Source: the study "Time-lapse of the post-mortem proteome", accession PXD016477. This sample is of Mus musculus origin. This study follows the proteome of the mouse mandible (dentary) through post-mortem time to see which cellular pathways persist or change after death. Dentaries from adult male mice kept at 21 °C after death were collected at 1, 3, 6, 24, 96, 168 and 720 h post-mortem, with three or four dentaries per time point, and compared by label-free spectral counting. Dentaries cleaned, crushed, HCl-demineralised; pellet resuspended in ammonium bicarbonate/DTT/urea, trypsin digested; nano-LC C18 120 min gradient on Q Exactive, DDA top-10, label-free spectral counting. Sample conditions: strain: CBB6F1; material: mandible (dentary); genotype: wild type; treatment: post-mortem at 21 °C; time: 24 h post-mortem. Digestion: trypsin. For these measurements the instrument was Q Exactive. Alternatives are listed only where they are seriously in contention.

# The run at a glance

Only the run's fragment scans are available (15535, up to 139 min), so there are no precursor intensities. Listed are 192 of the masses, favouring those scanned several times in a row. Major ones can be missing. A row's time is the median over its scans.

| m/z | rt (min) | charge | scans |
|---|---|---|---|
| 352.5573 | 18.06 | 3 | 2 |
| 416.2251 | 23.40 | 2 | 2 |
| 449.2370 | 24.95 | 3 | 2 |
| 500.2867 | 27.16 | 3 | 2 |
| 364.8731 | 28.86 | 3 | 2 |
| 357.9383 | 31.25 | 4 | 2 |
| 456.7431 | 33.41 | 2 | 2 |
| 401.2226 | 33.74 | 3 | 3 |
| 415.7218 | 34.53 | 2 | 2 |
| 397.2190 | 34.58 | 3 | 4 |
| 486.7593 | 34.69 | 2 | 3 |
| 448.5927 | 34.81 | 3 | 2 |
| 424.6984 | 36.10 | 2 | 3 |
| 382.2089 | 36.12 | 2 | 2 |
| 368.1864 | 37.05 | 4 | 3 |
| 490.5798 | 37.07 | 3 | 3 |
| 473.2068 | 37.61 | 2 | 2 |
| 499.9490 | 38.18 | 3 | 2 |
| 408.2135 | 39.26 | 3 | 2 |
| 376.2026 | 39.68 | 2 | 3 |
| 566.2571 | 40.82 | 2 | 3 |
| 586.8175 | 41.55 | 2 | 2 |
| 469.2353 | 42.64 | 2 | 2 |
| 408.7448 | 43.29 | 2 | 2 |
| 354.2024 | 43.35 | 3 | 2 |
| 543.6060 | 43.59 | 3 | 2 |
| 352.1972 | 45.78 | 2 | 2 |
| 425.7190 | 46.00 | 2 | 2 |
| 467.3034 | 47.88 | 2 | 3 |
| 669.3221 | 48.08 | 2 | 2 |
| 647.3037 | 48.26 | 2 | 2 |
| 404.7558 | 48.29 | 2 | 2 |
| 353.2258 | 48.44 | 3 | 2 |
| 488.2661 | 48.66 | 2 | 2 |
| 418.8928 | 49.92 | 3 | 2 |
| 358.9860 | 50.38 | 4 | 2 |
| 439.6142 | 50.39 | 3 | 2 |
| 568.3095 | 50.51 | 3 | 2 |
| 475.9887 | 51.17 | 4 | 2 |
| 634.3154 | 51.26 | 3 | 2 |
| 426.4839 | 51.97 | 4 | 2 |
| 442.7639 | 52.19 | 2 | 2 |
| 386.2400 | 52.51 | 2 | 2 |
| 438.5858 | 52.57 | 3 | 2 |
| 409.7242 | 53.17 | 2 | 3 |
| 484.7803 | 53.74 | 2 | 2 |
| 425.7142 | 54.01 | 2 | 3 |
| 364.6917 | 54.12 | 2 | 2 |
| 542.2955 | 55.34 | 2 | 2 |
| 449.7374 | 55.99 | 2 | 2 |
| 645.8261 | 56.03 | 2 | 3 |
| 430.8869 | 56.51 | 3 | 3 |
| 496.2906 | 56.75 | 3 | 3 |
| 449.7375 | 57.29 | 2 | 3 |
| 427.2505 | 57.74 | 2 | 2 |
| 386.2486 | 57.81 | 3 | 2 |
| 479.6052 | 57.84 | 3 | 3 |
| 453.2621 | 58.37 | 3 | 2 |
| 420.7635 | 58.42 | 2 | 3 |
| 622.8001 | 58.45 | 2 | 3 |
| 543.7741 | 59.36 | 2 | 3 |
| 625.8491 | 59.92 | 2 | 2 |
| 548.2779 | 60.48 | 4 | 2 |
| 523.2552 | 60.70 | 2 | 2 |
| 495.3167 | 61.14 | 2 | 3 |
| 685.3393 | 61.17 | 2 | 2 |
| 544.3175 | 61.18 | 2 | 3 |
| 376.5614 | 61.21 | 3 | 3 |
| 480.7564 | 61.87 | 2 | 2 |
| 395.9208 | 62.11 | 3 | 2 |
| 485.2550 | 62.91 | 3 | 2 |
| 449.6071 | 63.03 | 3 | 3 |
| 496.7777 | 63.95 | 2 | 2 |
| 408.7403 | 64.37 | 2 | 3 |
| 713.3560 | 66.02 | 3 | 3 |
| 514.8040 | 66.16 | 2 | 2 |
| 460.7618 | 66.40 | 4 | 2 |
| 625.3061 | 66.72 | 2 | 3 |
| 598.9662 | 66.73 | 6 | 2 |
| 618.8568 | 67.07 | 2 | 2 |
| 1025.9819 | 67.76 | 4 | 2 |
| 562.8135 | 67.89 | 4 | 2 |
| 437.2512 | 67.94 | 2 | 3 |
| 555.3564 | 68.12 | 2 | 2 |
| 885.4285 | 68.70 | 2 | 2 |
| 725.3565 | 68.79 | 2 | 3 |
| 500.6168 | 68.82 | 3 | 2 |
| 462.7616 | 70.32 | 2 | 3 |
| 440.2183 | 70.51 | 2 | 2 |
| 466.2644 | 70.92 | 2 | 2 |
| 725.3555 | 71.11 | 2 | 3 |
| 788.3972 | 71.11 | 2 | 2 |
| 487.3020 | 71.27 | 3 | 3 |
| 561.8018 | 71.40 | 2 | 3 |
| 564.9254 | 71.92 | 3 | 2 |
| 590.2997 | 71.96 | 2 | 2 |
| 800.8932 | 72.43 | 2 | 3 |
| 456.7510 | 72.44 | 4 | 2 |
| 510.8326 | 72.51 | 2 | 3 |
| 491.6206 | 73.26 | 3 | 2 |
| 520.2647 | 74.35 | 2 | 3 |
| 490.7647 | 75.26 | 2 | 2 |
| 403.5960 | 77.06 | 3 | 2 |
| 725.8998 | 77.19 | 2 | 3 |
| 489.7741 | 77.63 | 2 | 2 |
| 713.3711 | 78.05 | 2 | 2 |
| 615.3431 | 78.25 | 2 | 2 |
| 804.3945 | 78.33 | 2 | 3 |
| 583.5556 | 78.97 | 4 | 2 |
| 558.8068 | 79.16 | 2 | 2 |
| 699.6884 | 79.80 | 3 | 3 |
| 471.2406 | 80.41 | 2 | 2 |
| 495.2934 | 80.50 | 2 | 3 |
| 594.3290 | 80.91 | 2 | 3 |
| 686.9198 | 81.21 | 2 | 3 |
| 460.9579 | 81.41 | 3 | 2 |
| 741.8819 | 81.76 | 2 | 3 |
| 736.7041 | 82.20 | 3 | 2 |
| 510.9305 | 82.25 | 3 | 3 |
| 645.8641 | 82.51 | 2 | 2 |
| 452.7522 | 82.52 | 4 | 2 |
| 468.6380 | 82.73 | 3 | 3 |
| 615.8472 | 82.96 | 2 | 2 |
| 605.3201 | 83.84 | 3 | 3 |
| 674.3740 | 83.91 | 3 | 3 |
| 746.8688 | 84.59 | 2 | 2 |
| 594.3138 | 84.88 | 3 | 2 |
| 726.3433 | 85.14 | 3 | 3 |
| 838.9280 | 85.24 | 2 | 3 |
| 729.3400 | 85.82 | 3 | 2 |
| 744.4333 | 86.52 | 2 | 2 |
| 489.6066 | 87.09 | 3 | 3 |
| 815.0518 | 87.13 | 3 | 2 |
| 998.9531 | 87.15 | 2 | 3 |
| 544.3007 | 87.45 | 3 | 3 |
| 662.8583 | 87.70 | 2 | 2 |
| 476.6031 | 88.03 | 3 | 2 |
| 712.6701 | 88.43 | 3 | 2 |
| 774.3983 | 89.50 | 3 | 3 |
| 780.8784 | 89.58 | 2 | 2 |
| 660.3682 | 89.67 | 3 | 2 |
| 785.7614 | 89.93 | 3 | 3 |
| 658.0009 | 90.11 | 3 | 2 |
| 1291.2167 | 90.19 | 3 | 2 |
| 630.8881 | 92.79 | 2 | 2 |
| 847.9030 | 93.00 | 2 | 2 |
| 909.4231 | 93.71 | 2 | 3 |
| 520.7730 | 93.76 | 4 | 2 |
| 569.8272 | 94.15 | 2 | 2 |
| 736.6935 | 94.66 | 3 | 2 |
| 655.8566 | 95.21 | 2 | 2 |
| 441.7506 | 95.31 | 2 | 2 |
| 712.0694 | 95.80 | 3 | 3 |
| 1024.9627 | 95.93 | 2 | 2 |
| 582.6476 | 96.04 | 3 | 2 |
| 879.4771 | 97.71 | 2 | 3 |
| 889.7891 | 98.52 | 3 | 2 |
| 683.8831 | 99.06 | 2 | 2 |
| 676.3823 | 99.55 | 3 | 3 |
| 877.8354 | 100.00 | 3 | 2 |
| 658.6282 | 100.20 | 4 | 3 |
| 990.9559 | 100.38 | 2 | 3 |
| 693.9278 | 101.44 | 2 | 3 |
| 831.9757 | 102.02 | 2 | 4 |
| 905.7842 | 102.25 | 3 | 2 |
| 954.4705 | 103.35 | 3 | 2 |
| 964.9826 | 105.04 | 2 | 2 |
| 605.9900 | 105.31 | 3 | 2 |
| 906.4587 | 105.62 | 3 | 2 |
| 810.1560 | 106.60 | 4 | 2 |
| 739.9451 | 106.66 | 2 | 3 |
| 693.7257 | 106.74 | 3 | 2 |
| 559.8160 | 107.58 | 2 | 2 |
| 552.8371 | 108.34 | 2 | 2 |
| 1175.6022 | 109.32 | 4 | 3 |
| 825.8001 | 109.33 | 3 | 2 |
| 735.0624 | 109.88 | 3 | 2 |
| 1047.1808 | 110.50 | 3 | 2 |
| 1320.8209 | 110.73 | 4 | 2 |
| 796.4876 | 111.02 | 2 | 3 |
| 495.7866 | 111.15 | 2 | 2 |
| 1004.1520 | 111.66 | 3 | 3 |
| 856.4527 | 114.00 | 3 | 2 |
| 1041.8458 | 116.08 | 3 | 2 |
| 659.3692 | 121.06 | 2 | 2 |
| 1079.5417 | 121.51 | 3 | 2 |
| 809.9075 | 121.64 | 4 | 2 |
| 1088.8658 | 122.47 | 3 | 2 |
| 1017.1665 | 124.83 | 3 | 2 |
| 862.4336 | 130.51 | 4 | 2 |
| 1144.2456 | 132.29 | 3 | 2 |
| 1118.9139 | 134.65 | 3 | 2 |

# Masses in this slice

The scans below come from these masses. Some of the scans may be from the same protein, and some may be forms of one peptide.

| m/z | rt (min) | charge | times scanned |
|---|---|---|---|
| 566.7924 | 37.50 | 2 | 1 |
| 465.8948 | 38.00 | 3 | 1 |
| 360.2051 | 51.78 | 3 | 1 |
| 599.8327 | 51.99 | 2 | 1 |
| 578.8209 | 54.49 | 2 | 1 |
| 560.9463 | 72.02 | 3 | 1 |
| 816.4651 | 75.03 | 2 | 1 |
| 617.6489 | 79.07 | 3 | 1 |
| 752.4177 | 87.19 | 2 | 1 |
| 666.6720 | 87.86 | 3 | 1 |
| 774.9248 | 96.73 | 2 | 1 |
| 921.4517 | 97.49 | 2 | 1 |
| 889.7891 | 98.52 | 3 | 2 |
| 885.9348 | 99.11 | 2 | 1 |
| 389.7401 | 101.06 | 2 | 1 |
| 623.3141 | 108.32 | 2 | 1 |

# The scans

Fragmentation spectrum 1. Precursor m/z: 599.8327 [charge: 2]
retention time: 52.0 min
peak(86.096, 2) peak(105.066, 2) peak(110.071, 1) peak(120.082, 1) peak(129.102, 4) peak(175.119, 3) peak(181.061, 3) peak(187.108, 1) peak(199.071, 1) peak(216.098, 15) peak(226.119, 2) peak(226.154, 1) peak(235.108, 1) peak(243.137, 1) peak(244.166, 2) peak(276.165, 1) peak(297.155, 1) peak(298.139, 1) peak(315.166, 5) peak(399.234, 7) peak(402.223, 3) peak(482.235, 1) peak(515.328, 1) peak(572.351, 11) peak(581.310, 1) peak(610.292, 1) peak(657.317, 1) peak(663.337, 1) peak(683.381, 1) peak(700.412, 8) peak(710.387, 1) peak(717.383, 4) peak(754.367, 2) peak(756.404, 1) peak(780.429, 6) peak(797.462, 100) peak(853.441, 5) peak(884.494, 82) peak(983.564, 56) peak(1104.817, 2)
Putative peptide: SQVSPQGLQVR
Match confidence: 99%
Source protein: Integrin beta-4 (Itgb4, A2A863)
Labelled peaks: 175.119 y1 +R, 515.328 y4 +LQV, 572.351 y5 +G, 700.412 y6 +Q, 797.462 y7 +P, 399.234 y7++, 884.494 y8 +S, 983.564 y9 +V, 216.098 b2 +SQ, 315.166 b3 +V, 683.381 y6-NH3, 780.429 y7-NH3, 199.071 b2-NH3, 297.155 b3-H2O, 298.139 b3-NH3, 187.108 int VS, 226.119 int PQ, 86.096 Imm-L/I

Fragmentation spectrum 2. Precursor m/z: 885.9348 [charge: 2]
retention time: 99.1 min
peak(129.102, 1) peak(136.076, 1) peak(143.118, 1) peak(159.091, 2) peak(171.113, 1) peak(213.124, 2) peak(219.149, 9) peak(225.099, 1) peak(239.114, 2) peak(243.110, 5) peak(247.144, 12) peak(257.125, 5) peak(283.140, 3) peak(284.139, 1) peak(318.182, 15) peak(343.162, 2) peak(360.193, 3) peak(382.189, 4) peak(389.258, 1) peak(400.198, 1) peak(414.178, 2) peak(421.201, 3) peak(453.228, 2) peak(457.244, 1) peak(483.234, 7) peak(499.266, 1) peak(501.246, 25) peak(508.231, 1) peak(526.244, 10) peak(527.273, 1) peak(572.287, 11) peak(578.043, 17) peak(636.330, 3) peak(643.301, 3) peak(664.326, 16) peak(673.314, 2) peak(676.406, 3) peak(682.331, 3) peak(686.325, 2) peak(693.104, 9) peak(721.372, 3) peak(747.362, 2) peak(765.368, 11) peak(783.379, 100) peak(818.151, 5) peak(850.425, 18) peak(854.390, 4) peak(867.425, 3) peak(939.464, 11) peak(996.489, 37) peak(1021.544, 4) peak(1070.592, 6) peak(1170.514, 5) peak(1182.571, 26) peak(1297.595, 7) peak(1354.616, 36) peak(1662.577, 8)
Putative peptide: FVAVGDWGGVPNAPFHT
Match confidence: 99%
Source protein: Tartrate-resistant acid phosphatase type 5 (Acp5, Q05117)
Labelled peaks: 257.125 y2 +HT, 501.246 y4 +PF, 572.287 y5 +A, 686.325 y6 +N, 783.379 y7 +P, 939.464 y9 +GV, 996.489 y10 +G, 1182.571 y11 +W, 1297.595 y12 +D, 1354.616 y13 +G, 247.144 b2 +FV, 318.182 b3 +A, 239.114 y2-H2O, 483.234 y4-H2O, 765.368 y7-H2O, 219.149 a2, 143.118 int VA-CO, 171.113 int VA, 283.140 int PNA, 343.162 int AVGD, 382.189 int PFH, 400.198 int WGGV, 453.228 int APFH, 159.091 Imm-W

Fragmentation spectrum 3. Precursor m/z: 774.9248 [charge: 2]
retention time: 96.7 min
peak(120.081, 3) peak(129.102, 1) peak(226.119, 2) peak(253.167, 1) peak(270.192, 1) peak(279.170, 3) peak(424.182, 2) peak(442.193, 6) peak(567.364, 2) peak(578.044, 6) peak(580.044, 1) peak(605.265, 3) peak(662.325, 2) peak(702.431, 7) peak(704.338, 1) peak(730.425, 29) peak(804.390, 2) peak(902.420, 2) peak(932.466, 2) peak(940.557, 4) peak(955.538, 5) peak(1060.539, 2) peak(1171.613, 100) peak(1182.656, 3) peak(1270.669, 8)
Putative peptide: LRPLSYPQTDVFL
Match confidence: 99%
Source protein: Ras-related C3 botulinum toxin substrate 1 (Rac1, P63001) (or a close relative)
Labelled peaks: 279.170 y2 +FL, 270.192 b2 +LR, 567.364 b5 +PLS, 730.425 b6 +Y, 955.538 b8 +PQ, 1171.613 b10 +TD, 1270.669 b11 +V, 253.167 b2-NH3, 702.431 a6, 226.119 int PQ, 442.193 int PQTD, 120.081 Imm-F

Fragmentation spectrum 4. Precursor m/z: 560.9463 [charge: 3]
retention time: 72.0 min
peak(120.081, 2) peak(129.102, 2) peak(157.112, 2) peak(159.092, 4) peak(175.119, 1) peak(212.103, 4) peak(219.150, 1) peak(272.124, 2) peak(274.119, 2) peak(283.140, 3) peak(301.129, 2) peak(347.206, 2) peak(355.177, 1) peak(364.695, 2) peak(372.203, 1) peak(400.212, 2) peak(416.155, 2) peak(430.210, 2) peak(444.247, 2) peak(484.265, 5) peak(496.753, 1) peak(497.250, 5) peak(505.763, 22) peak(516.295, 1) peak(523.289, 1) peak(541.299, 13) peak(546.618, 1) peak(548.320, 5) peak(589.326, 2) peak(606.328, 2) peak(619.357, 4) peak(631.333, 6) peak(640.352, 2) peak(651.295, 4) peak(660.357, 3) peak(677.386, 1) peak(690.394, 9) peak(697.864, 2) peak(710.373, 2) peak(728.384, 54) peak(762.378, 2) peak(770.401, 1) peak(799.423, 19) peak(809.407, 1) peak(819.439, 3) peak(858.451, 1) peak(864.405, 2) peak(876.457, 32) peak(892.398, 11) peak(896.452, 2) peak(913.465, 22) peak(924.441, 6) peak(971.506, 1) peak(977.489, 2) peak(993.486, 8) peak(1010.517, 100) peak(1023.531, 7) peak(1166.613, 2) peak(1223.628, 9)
Putative peptide: VGDWGGVPNAPFHTAR
Match confidence: 99%
Source protein: Tartrate-resistant acid phosphatase type 5 (Acp5, Q05117)
Labelled peaks: 175.119 y1 +R, 347.206 y3 +TA, 484.265 y4 +H, 631.333 y5 +F, 728.384 y6 +P, 364.695 y6++, 799.423 y7 +A, 400.212 y7++, 913.465 y8 +N, 1010.517 y9 +P, 505.763 y9++, 1166.613 y11 +GV, 1223.628 y12 +G, 272.124 b3 +VGD, 710.373 y6-H2O, 993.486 y9-NH3, 496.753 y9-H2O++, 497.250 y9-NH3++, 864.405 b9-H2O, 129.102 a2, 212.103 int PN, 283.140 int PNA, 301.129 int WGG, 416.155 int GDWG, 430.210 int NAPF, 120.081 Imm-F, 159.092 Imm-W

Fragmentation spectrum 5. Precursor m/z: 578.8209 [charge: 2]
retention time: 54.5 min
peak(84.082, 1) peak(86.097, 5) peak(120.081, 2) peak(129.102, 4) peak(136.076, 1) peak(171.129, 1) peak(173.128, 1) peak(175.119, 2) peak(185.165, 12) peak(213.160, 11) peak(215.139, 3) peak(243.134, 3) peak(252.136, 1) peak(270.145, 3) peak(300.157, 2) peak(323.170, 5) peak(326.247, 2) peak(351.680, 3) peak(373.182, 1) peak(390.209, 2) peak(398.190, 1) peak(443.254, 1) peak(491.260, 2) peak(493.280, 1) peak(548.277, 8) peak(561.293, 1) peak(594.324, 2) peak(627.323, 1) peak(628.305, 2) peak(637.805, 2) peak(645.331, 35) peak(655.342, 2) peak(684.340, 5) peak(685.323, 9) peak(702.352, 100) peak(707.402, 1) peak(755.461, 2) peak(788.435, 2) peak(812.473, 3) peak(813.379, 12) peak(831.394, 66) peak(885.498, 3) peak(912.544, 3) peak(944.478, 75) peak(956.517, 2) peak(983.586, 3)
Putative peptide: LVLEGPGTSQR
Match confidence: 99%
Source protein: Thrombospondin-2 (Thbs2, Q03350)
Labelled peaks: 175.119 y1 +R, 390.209 y3 +SQ, 491.260 y4 +T, 548.277 y5 +G, 645.331 y6 +P, 323.170 y6++, 702.352 y7 +G, 351.680 y7++, 831.394 y8 +E, 944.478 y9 +L, 213.160 b2 +LV, 326.247 b3 +L, 373.182 y3-NH3, 627.323 y6-H2O, 628.305 y6-NH3, 684.340 y7-H2O, 685.323 y7-NH3, 813.379 y8-H2O, 185.165 a2, 215.139 int LE-CO, 243.134 int LE, 300.157 int LEG, 86.097 Imm-L/I

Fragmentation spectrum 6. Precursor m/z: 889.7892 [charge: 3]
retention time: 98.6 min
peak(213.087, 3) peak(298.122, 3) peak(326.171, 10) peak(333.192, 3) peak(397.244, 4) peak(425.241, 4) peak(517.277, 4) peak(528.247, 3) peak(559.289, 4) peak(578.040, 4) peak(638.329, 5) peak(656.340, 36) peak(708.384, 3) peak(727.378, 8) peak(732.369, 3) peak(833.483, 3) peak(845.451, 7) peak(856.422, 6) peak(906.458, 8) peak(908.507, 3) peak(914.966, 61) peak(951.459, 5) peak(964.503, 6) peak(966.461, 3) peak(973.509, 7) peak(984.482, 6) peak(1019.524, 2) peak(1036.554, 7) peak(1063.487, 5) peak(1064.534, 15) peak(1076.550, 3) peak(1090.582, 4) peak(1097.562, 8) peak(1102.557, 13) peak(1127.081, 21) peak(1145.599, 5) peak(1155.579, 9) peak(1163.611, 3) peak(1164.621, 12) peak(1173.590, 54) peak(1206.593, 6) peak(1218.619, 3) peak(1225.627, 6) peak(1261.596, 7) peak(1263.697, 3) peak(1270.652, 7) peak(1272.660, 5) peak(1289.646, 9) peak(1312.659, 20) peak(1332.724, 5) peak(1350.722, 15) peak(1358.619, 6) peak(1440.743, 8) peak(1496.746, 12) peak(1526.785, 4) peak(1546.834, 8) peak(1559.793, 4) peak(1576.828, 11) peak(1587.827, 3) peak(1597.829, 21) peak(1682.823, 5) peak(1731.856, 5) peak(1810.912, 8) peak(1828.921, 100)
Putative peptide: MSPVPDLVPGSFKSQLQEAPPEWK
Match confidence: 99%
Source protein: Fibrinogen alpha chain (Fga, E9PV24)
Labelled peaks: 333.192 y2 +WK, 559.289 y4 +PE, 656.340 y5 +P, 727.378 y6 +A, 856.422 y7 +E, 984.482 y8 +Q, 1097.562 y9 +L, 1225.627 y10 +Q, 1312.659 y11 +S, 1440.743 y12 +K, 1587.827 y13 +F, 1731.856 y15 +GS, 1828.921 y16 +P, 914.966 y16++, 964.503 y17++ +V, 1127.081 y20++ +PDL, 638.329 y5-H2O, 966.461 y8-H2O, 1810.912 y16-H2O, 298.122 b3-H2O, 213.087 int PD, 326.171 int PDL, 425.241 int VPDL, 517.277 int PGSFK

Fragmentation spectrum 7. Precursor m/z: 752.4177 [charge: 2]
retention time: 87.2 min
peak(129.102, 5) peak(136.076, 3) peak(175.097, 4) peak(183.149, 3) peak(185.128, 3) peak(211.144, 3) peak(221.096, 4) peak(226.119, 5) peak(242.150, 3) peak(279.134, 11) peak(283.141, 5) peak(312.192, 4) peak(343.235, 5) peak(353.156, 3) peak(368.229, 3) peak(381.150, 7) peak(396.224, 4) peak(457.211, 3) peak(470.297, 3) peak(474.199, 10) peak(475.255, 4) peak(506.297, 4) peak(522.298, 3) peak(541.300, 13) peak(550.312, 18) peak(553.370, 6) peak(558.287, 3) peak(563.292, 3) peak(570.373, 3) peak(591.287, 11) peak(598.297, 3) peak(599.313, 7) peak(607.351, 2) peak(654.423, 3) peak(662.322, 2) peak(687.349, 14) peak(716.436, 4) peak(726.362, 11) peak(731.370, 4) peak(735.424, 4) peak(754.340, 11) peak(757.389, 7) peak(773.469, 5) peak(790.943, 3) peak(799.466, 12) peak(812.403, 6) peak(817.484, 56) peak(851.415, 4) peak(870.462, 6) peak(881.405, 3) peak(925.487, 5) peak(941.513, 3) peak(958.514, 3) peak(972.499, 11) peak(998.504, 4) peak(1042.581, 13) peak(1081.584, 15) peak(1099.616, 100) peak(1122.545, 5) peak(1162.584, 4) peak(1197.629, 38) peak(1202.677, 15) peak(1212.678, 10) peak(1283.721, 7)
Putative peptide: KLTPITYPQGLAMA
Match confidence: 99%
Source protein: Ras-related C3 botulinum toxin substrate 1 (Rac1, P63001)
Labelled peaks: 221.096 y2 +MA, 687.349 y7, 343.235 b3 +KLT, 553.370 b5 +PI, 654.423 b6 +T, 817.484 b7 +Y, 1099.616 b10 +PQG, 550.312 b10++, 799.466 b7-H2O, 183.149 int PI-CO, 185.128 int LA, 211.144 int PI, 226.119 int PQ, 242.150 int GLA, 283.141 int PQG, 312.192 int LTP, 396.224 int PQGL, 475.255 int PITY, 136.076 Imm-Y

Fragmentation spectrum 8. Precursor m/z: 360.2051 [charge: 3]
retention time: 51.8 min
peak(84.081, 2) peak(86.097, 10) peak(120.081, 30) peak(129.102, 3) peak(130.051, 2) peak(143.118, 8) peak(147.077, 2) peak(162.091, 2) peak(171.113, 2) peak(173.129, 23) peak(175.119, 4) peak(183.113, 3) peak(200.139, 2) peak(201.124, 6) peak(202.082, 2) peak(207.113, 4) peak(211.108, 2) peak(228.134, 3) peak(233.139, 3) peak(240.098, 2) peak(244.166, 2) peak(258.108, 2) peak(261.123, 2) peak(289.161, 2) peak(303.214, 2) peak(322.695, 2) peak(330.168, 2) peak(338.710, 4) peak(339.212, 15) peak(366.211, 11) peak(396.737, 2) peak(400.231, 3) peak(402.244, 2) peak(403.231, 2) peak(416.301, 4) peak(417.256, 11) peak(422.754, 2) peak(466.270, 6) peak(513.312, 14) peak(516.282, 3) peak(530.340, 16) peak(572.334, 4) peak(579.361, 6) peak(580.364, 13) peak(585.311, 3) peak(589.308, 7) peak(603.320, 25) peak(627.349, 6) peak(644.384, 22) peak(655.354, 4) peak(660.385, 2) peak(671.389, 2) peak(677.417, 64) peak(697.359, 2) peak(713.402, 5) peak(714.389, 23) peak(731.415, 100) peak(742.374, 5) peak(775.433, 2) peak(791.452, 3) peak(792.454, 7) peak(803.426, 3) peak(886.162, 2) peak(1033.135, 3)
Putative peptide: FSISNINRK
Match confidence: 99%
Source protein: Thrombospondin-2 (Thbs2, Q03350)
Labelled peaks: 303.214 y2 +RK, 417.256 y3 +N, 530.340 y4 +I, 644.384 y5 +N, 322.695 y5++, 731.415 y6 +S, 366.211 y6++, 422.754 y7++ +I, 466.270 y8++ +S, 129.102 y1-H2O, 400.231 y3-NH3, 513.312 y4-NH3, 713.402 y6-H2O, 714.389 y6-NH3, 207.113 a2, 173.129 int SI-CO, 183.113 int SI-H2O, 200.139 int NI-CO, 201.124 int SI, 202.082 int SN, 228.134 int NI, 84.081 Imm-K-NH3, 86.097 Imm-L/I, 120.081 Imm-F

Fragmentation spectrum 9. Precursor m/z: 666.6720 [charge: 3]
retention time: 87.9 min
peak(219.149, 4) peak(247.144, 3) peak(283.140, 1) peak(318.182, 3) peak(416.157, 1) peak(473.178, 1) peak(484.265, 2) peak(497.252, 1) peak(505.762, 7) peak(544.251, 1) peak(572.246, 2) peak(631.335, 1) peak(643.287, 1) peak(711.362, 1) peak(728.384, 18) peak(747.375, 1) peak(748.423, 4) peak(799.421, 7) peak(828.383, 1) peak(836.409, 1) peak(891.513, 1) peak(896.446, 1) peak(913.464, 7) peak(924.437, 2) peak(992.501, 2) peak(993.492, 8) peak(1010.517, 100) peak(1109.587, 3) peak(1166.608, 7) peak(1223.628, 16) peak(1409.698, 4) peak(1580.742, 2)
Relative to scan 2, the neutral mass is about 227.14 Da heavier. Shared peaks include scan 2's b2 and b3. Shifted by that mass: scan 2's y2 to 484.265 (y4 here), y4 to 728.384 (y6 here), y5 to 799.421 (y7 here), y6 to 913.464 (y8 here), y7 to 1010.517 (y9 here).
Putative peptide: FVAVGDWGGVPNAPFHTAR
Match confidence: 99%
Source protein: Tartrate-resistant acid phosphatase type 5 (Acp5, Q05117)
Labelled peaks: 484.265 y4, 631.335 y5 +F, 728.384 y6 +P, 799.421 y7 +A, 913.464 y8 +N, 1010.517 y9 +P, 505.762 y9++, 1109.587 y10 +V, 1166.608 y11 +G, 1223.628 y12 +G, 1409.698 y13 +W, 247.144 b2 +FV, 318.182 b3 +A, 711.362 y6-NH3, 896.446 y8-NH3, 992.501 y9-H2O, 993.492 y9-NH3, 497.252 y9-NH3++, 219.149 a2, 283.140 int PNA, 416.157 int GDWG

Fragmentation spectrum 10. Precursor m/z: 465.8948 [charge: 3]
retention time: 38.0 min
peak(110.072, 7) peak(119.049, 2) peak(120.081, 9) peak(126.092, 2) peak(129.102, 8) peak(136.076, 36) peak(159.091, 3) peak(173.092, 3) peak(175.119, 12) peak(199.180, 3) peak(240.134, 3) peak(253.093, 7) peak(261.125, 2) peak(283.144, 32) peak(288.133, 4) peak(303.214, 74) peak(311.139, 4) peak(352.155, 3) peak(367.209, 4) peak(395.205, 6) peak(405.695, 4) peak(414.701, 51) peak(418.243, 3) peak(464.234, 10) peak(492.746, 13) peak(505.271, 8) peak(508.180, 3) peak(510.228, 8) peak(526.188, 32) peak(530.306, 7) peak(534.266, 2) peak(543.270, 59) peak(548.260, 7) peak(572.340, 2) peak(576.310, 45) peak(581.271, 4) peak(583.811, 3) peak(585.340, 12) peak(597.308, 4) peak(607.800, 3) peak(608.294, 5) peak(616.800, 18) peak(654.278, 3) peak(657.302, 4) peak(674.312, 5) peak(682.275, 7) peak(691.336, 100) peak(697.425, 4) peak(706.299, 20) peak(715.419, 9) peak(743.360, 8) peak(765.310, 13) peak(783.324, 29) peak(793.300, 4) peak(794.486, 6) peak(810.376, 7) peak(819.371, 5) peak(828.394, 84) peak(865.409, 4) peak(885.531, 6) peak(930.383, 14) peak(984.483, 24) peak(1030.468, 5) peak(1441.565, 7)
Putative peptide: YFTGVHDASDKR
Match confidence: 99%
Source protein: Tartrate-resistant acid phosphatase type 5 (Acp5, Q05117)
Labelled peaks: 175.119 y1 +R, 303.214 y2 +K, 418.243 y3 +D, 505.271 y4 +S, 576.310 y5 +A, 691.336 y6 +D, 828.394 y7 +H, 414.701 y7++, 464.234 y8++ +V, 984.483 y9 +G, 492.746 y9++, 543.270 y10++ +T, 616.800 y11++ +F, 311.139 b2 +YF, 674.312 y6-NH3, 810.376 y7-H2O, 405.695 y7-H2O++, 534.266 y10-H2O++, 607.800 y11-H2O++, 608.294 y11-NH3++, 283.144 a2, 253.093 int HD, 395.205 int TGVH, 110.072 Imm-H, 120.081 Imm-F, 136.076 Imm-Y

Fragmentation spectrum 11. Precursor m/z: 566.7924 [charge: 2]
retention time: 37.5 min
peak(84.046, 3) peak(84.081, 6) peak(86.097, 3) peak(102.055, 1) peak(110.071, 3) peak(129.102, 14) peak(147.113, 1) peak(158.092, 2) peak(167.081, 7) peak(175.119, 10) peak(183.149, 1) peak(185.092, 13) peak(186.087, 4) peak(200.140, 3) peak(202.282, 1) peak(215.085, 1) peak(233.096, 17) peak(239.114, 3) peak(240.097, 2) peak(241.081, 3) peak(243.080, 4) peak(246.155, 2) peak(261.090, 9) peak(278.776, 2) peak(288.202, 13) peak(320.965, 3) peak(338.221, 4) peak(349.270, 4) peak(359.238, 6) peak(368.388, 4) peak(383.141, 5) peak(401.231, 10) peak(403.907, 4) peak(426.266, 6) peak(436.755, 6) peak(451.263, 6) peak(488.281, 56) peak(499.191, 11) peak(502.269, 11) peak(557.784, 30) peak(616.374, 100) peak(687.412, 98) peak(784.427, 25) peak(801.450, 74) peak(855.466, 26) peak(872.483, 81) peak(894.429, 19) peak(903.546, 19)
Putative peptide: EMANAKEIAR
Match confidence: 99%
Source protein: Tartrate-resistant acid phosphatase type 5 (Acp5, Q05117)
Labelled peaks: 175.119 y1 +R, 246.155 y2 +A, 359.238 y3 +I, 488.281 y4 +E, 616.374 y5 +K, 687.412 y6 +A, 801.450 y7 +N, 401.231 y7++, 872.483 y8 +A, 502.269 y9++ +M, 261.090 b2 +EM, 158.092 y1-NH3, 784.427 y7-NH3, 855.466 y8-NH3, 243.080 b2-H2O, 499.191 b5-H2O, 102.055 a1, 233.096 a2, 557.784 precursor-H2O++, 186.087 int AN, 200.140 int AK, 84.081 Imm-K-NH3, 86.097 Imm-L/I

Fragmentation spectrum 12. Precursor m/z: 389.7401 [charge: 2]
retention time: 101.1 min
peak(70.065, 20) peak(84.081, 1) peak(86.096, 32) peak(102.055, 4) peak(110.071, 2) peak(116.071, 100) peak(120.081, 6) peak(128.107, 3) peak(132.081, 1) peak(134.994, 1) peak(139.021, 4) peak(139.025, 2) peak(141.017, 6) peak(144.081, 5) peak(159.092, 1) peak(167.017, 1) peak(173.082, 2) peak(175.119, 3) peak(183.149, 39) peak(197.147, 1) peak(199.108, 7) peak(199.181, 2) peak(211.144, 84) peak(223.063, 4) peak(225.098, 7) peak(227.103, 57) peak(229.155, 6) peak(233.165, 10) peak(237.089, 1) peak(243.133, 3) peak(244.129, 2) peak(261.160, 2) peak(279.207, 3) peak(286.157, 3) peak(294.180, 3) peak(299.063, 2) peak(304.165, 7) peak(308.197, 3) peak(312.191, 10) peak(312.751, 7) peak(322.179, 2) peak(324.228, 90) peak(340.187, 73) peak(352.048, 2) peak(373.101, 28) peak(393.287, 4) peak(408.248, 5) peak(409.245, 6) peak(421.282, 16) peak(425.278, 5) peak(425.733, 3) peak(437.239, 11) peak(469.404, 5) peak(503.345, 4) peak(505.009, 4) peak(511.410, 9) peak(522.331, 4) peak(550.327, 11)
Putative peptide: LPPELIP
Match confidence: 45%
Alternative assignments: LPPELLP (confidence 45%)
Source protein: Integrin beta-4 (Itgb4, A2A863) (or a close relative)
Labelled peaks (first sequence): 116.071 y1 +P, 229.155 y2 +I, 211.144 b2 +LP, 308.197 b3 +P, 437.239 b4 +E, 550.327 b5 +L, 324.228 y3-H2O, 183.149 a2, 409.245 a4, 522.331 a5, 199.108 int PE-CO, 227.103 int PE, 243.133 int EL, 322.179 int PEL-H2O, 340.187 int PEL, 70.065 Imm-P, 86.096 Imm-L/I, 102.055 Imm-E

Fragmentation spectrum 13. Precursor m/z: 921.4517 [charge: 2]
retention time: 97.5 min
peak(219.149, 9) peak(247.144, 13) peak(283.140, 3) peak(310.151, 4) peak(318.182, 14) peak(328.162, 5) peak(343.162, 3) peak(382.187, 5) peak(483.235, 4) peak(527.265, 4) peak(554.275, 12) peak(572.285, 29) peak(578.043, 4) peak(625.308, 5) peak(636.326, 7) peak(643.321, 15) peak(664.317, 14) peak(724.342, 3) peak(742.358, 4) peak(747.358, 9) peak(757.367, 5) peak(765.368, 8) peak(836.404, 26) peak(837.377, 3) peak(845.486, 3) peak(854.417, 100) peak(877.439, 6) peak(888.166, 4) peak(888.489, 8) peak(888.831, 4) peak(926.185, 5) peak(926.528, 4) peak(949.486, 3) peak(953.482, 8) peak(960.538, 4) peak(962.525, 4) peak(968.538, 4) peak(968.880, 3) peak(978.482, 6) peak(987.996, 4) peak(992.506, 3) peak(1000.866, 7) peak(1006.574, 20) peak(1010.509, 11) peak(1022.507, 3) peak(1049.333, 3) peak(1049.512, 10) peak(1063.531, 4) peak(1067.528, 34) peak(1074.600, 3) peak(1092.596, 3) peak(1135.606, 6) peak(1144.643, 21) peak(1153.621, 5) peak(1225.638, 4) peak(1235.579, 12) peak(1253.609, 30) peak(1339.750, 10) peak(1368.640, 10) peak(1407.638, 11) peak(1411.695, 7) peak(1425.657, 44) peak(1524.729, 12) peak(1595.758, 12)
Against scan 2, this peptide measures about 71.03 Da heavier. Recurring here: that scan's b2 and b3. Moved by the same mass: that scan's y2 to 328.162 (y3 here), y4 to 572.285 (y5 here), y5 to 643.321 (y6 here), y6 to 757.367 (y7 here), y7 to 854.417 (y8 here).
Putative peptide: FVAVGDWGGVPNAPFHTA
Match confidence: 99%
Source protein: Tartrate-resistant acid phosphatase type 5 (Acp5, Q05117)
Labelled peaks: 328.162 y3 +HTA, 572.285 y5 +PF, 643.321 y6 +A, 757.367 y7 +N, 854.417 y8 +P, 953.482 y9 +V, 1010.509 y10 +G, 1067.528 y11 +G, 1253.609 y12 +W, 1368.640 y13 +D, 1425.657 y14 +G, 1524.729 y15 +V, 1595.758 y16 +A, 247.144 b2 +FV, 318.182 b3 +A, 310.151 y3-H2O, 554.275 y5-H2O, 625.308 y6-H2O, 836.404 y8-H2O, 992.506 y10-H2O, 1049.512 y11-H2O, 1407.638 y14-H2O, 219.149 a2, 283.140 int PNA, 343.162 int AVGD, 382.187 int PFH, 483.235 int PFHT, 527.265 int PNAPF, 664.317 int PNAPFH

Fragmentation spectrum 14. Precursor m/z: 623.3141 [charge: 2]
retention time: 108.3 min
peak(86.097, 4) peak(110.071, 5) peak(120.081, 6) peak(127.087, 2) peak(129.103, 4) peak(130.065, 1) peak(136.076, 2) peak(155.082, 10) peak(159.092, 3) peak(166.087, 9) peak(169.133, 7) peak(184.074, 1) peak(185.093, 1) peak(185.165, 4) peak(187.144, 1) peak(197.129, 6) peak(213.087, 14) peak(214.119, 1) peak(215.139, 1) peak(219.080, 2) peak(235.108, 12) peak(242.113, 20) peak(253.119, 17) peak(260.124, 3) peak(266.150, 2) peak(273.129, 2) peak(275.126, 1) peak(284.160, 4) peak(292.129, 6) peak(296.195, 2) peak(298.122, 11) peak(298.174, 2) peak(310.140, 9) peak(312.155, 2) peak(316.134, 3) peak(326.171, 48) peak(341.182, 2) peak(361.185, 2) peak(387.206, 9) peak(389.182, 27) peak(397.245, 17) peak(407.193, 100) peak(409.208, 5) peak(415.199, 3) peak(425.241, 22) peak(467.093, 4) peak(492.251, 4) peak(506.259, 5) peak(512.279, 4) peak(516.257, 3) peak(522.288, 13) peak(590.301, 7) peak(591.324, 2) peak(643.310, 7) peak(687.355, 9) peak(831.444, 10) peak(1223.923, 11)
Putative peptide: MSPVPDLVPGSF
Match confidence: 99%
Source protein: Fibrinogen alpha chain (Fga, E9PV24)
Labelled peaks: 166.087 y1 +F, 253.119 y2 +S, 310.140 y3 +G, 407.193 y4 +P, 506.259 y5 +V, 219.080 b2 +MS, 316.134 b3 +P, 415.199 b4 +V, 235.108 y2-H2O, 292.129 y3-H2O, 389.182 y4-H2O, 298.122 b3-H2O, 387.206 a4, 127.087 int PG-CO, 155.082 int PG, 169.133 int PV-CO, 185.093 int SP, 197.129 int PV, 213.087 int PD, 242.113 int PGS, 266.150 int SPV-H2O, 284.160 int SPV, 312.155 int VPD, 326.171 int PDL, 341.182 int VPGS, 409.208 int PVPD, 425.241 int VPDL, 86.097 Imm-L/I, 120.081 Imm-F

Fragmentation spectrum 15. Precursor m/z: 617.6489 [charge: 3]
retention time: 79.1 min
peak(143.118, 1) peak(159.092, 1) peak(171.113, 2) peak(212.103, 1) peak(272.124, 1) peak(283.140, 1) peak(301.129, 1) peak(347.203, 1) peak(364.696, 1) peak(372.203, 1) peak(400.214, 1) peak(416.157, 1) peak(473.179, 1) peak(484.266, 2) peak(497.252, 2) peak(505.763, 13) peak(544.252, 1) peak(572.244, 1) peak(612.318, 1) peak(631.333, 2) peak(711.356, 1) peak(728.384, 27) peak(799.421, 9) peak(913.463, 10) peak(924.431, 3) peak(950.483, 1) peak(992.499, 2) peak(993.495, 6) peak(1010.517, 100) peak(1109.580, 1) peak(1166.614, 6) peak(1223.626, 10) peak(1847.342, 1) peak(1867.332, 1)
Compared with scan 9, the neutral mass is about 147.07 Da lighter. Recurring here: that scan's y6, y7, y8, y9, y9++, y10, y11 and y12. Moved by the same mass: that scan's b3 to 171.113 (b2 here).
Putative peptide: VAVGDWGGVPNAPFHTAR
Match confidence: 99%
Source protein: Tartrate-resistant acid phosphatase type 5 (Acp5, Q05117)
Labelled peaks: 347.203 y3 +TAR, 484.266 y4 +H, 631.333 y5 +F, 728.384 y6 +P, 364.696 y6++, 799.421 y7 +A, 400.214 y7++, 913.463 y8 +N, 1010.517 y9 +P, 505.763 y9++, 1109.580 y10 +V, 1166.614 y11 +G, 1223.626 y12 +G, 612.318 y12++, 171.113 b2 +VA, 711.356 y6-NH3, 992.499 y9-H2O, 993.495 y9-NH3, 497.252 y9-NH3++, 143.118 a2, 212.103 int PN, 272.124 int VGD, 283.140 int PNA, 301.129 int WGG, 416.157 int GDWG, 159.092 Imm-W

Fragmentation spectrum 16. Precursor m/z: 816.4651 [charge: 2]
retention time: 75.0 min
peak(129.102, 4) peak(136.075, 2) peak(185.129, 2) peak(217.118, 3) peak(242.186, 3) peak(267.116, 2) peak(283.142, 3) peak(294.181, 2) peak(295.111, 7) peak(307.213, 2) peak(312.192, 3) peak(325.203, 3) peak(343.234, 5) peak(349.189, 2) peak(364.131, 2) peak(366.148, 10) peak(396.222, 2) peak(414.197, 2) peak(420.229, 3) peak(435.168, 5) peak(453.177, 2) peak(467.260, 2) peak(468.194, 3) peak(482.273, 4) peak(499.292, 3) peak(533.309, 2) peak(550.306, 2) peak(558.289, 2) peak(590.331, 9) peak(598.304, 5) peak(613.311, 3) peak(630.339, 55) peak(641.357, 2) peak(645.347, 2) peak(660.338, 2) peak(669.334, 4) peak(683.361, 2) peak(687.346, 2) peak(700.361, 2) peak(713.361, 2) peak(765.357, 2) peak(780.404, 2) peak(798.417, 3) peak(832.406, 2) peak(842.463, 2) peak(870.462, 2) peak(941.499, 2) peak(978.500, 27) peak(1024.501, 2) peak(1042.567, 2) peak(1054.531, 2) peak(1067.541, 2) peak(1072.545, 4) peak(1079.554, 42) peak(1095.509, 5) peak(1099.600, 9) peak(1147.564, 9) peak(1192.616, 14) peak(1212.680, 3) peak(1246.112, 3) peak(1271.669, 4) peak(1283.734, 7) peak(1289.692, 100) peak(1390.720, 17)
Relative to scan 7, this peptide measures about 128.09 Da heavier. Shared peaks include that scan's b3, b10 and b10++. Shifted by that mass: that scan's y2 to 349.189 (y3 here).
Putative peptide: KLTPITYPQGLAMAK
Match confidence: 99%
Source protein: Ras-related C3 botulinum toxin substrate 1 (Rac1, P63001)
Labelled peaks: 349.189 y3 +MAK, 420.229 y4 +A, 533.309 y5 +L, 590.331 y6 +G, 978.500 y9 +YPQ, 1079.554 y10 +T, 1192.616 y11 +I, 1289.692 y12 +P, 645.347 y12++, 1390.720 y13 +T, 242.186 b2 +KL, 343.234 b3 +T, 1099.600 b10, 550.306 b10++, 1212.680 b11 +L, 1283.734 b12 +A, 129.102 y1-H2O, 798.417 y8-NH3, 1271.669 y12-H2O, 185.129 int LA, 294.181 int LTP-H2O, 312.192 int LTP, 396.222 int PQGL, 467.260 int PQGLA, 700.361 int PITYPQ, 136.075 Imm-Y

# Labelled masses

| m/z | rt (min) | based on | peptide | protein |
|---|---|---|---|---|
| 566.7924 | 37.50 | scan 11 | EMANAKEIAR | Acp5 |
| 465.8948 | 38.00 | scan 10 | YFTGVHDASDKR | Acp5 |
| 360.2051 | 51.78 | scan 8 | FSISNINRK | Thbs2 |
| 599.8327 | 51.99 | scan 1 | SQVSPQGLQVR | Itgb4 |
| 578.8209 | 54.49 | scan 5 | LVLEGPGTSQR | Thbs2 |
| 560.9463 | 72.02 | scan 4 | VGDWGGVPNAPFHTAR | Acp5 |
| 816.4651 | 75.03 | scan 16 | KLTPITYPQGLAMAK | Rac1 |
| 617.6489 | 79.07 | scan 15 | VAVGDWGGVPNAPFHTAR | Acp5 |
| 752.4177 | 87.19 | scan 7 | KLTPITYPQGLAMA | Rac1 |
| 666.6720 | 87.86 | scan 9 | FVAVGDWGGVPNAPFHTAR | Acp5 |
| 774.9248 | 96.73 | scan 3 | LRPLSYPQTDVFL | Rac1 (or a close relative) |
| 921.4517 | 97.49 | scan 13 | FVAVGDWGGVPNAPFHTA | Acp5 |
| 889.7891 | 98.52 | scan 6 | MSPVPDLVPGSFKSQLQEAPPEWK | Fga |
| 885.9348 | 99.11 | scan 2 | FVAVGDWGGVPNAPFHT | Acp5 |
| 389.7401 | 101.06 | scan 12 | LPPELIP (I or L uncertain) | Itgb4 (or a close relative) |
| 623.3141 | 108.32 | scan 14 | MSPVPDLVPGSF | Fga |

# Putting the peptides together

- Scans 1 and 12: 2 peptides of Integrin beta-4 (Itgb4, A2A863). These scans cover residues 100-110 and 1394-1400 of its 1818 residues. 1 of the peptides could also come from a close relative.
- Scans 2, 4, 9, 10, 11, 13 and 15: 7 peptides of Tartrate-resistant acid phosphatase type 5 (Acp5, Q05117). These scans cover residues 30-58 and 76-87 of its 327 residues.
- Scans 3, 7 and 16: 3 peptides of Ras-related C3 botulinum toxin substrate 1 (Rac1, P63001). These scans cover residues 67-79 and 133-147 of its 192 residues. 1 of the peptides could also come from a close relative.
- Scans 5 and 8: 2 peptides of Thrombospondin-2 (Thbs2, Q03350). These scans cover residues 30-38 and 101-111 of its 1172 residues.
- Scans 6 and 14: 2 peptides of Fibrinogen alpha chain (Fga, E9PV24). These scans cover residues 227-250 of its 789 residues.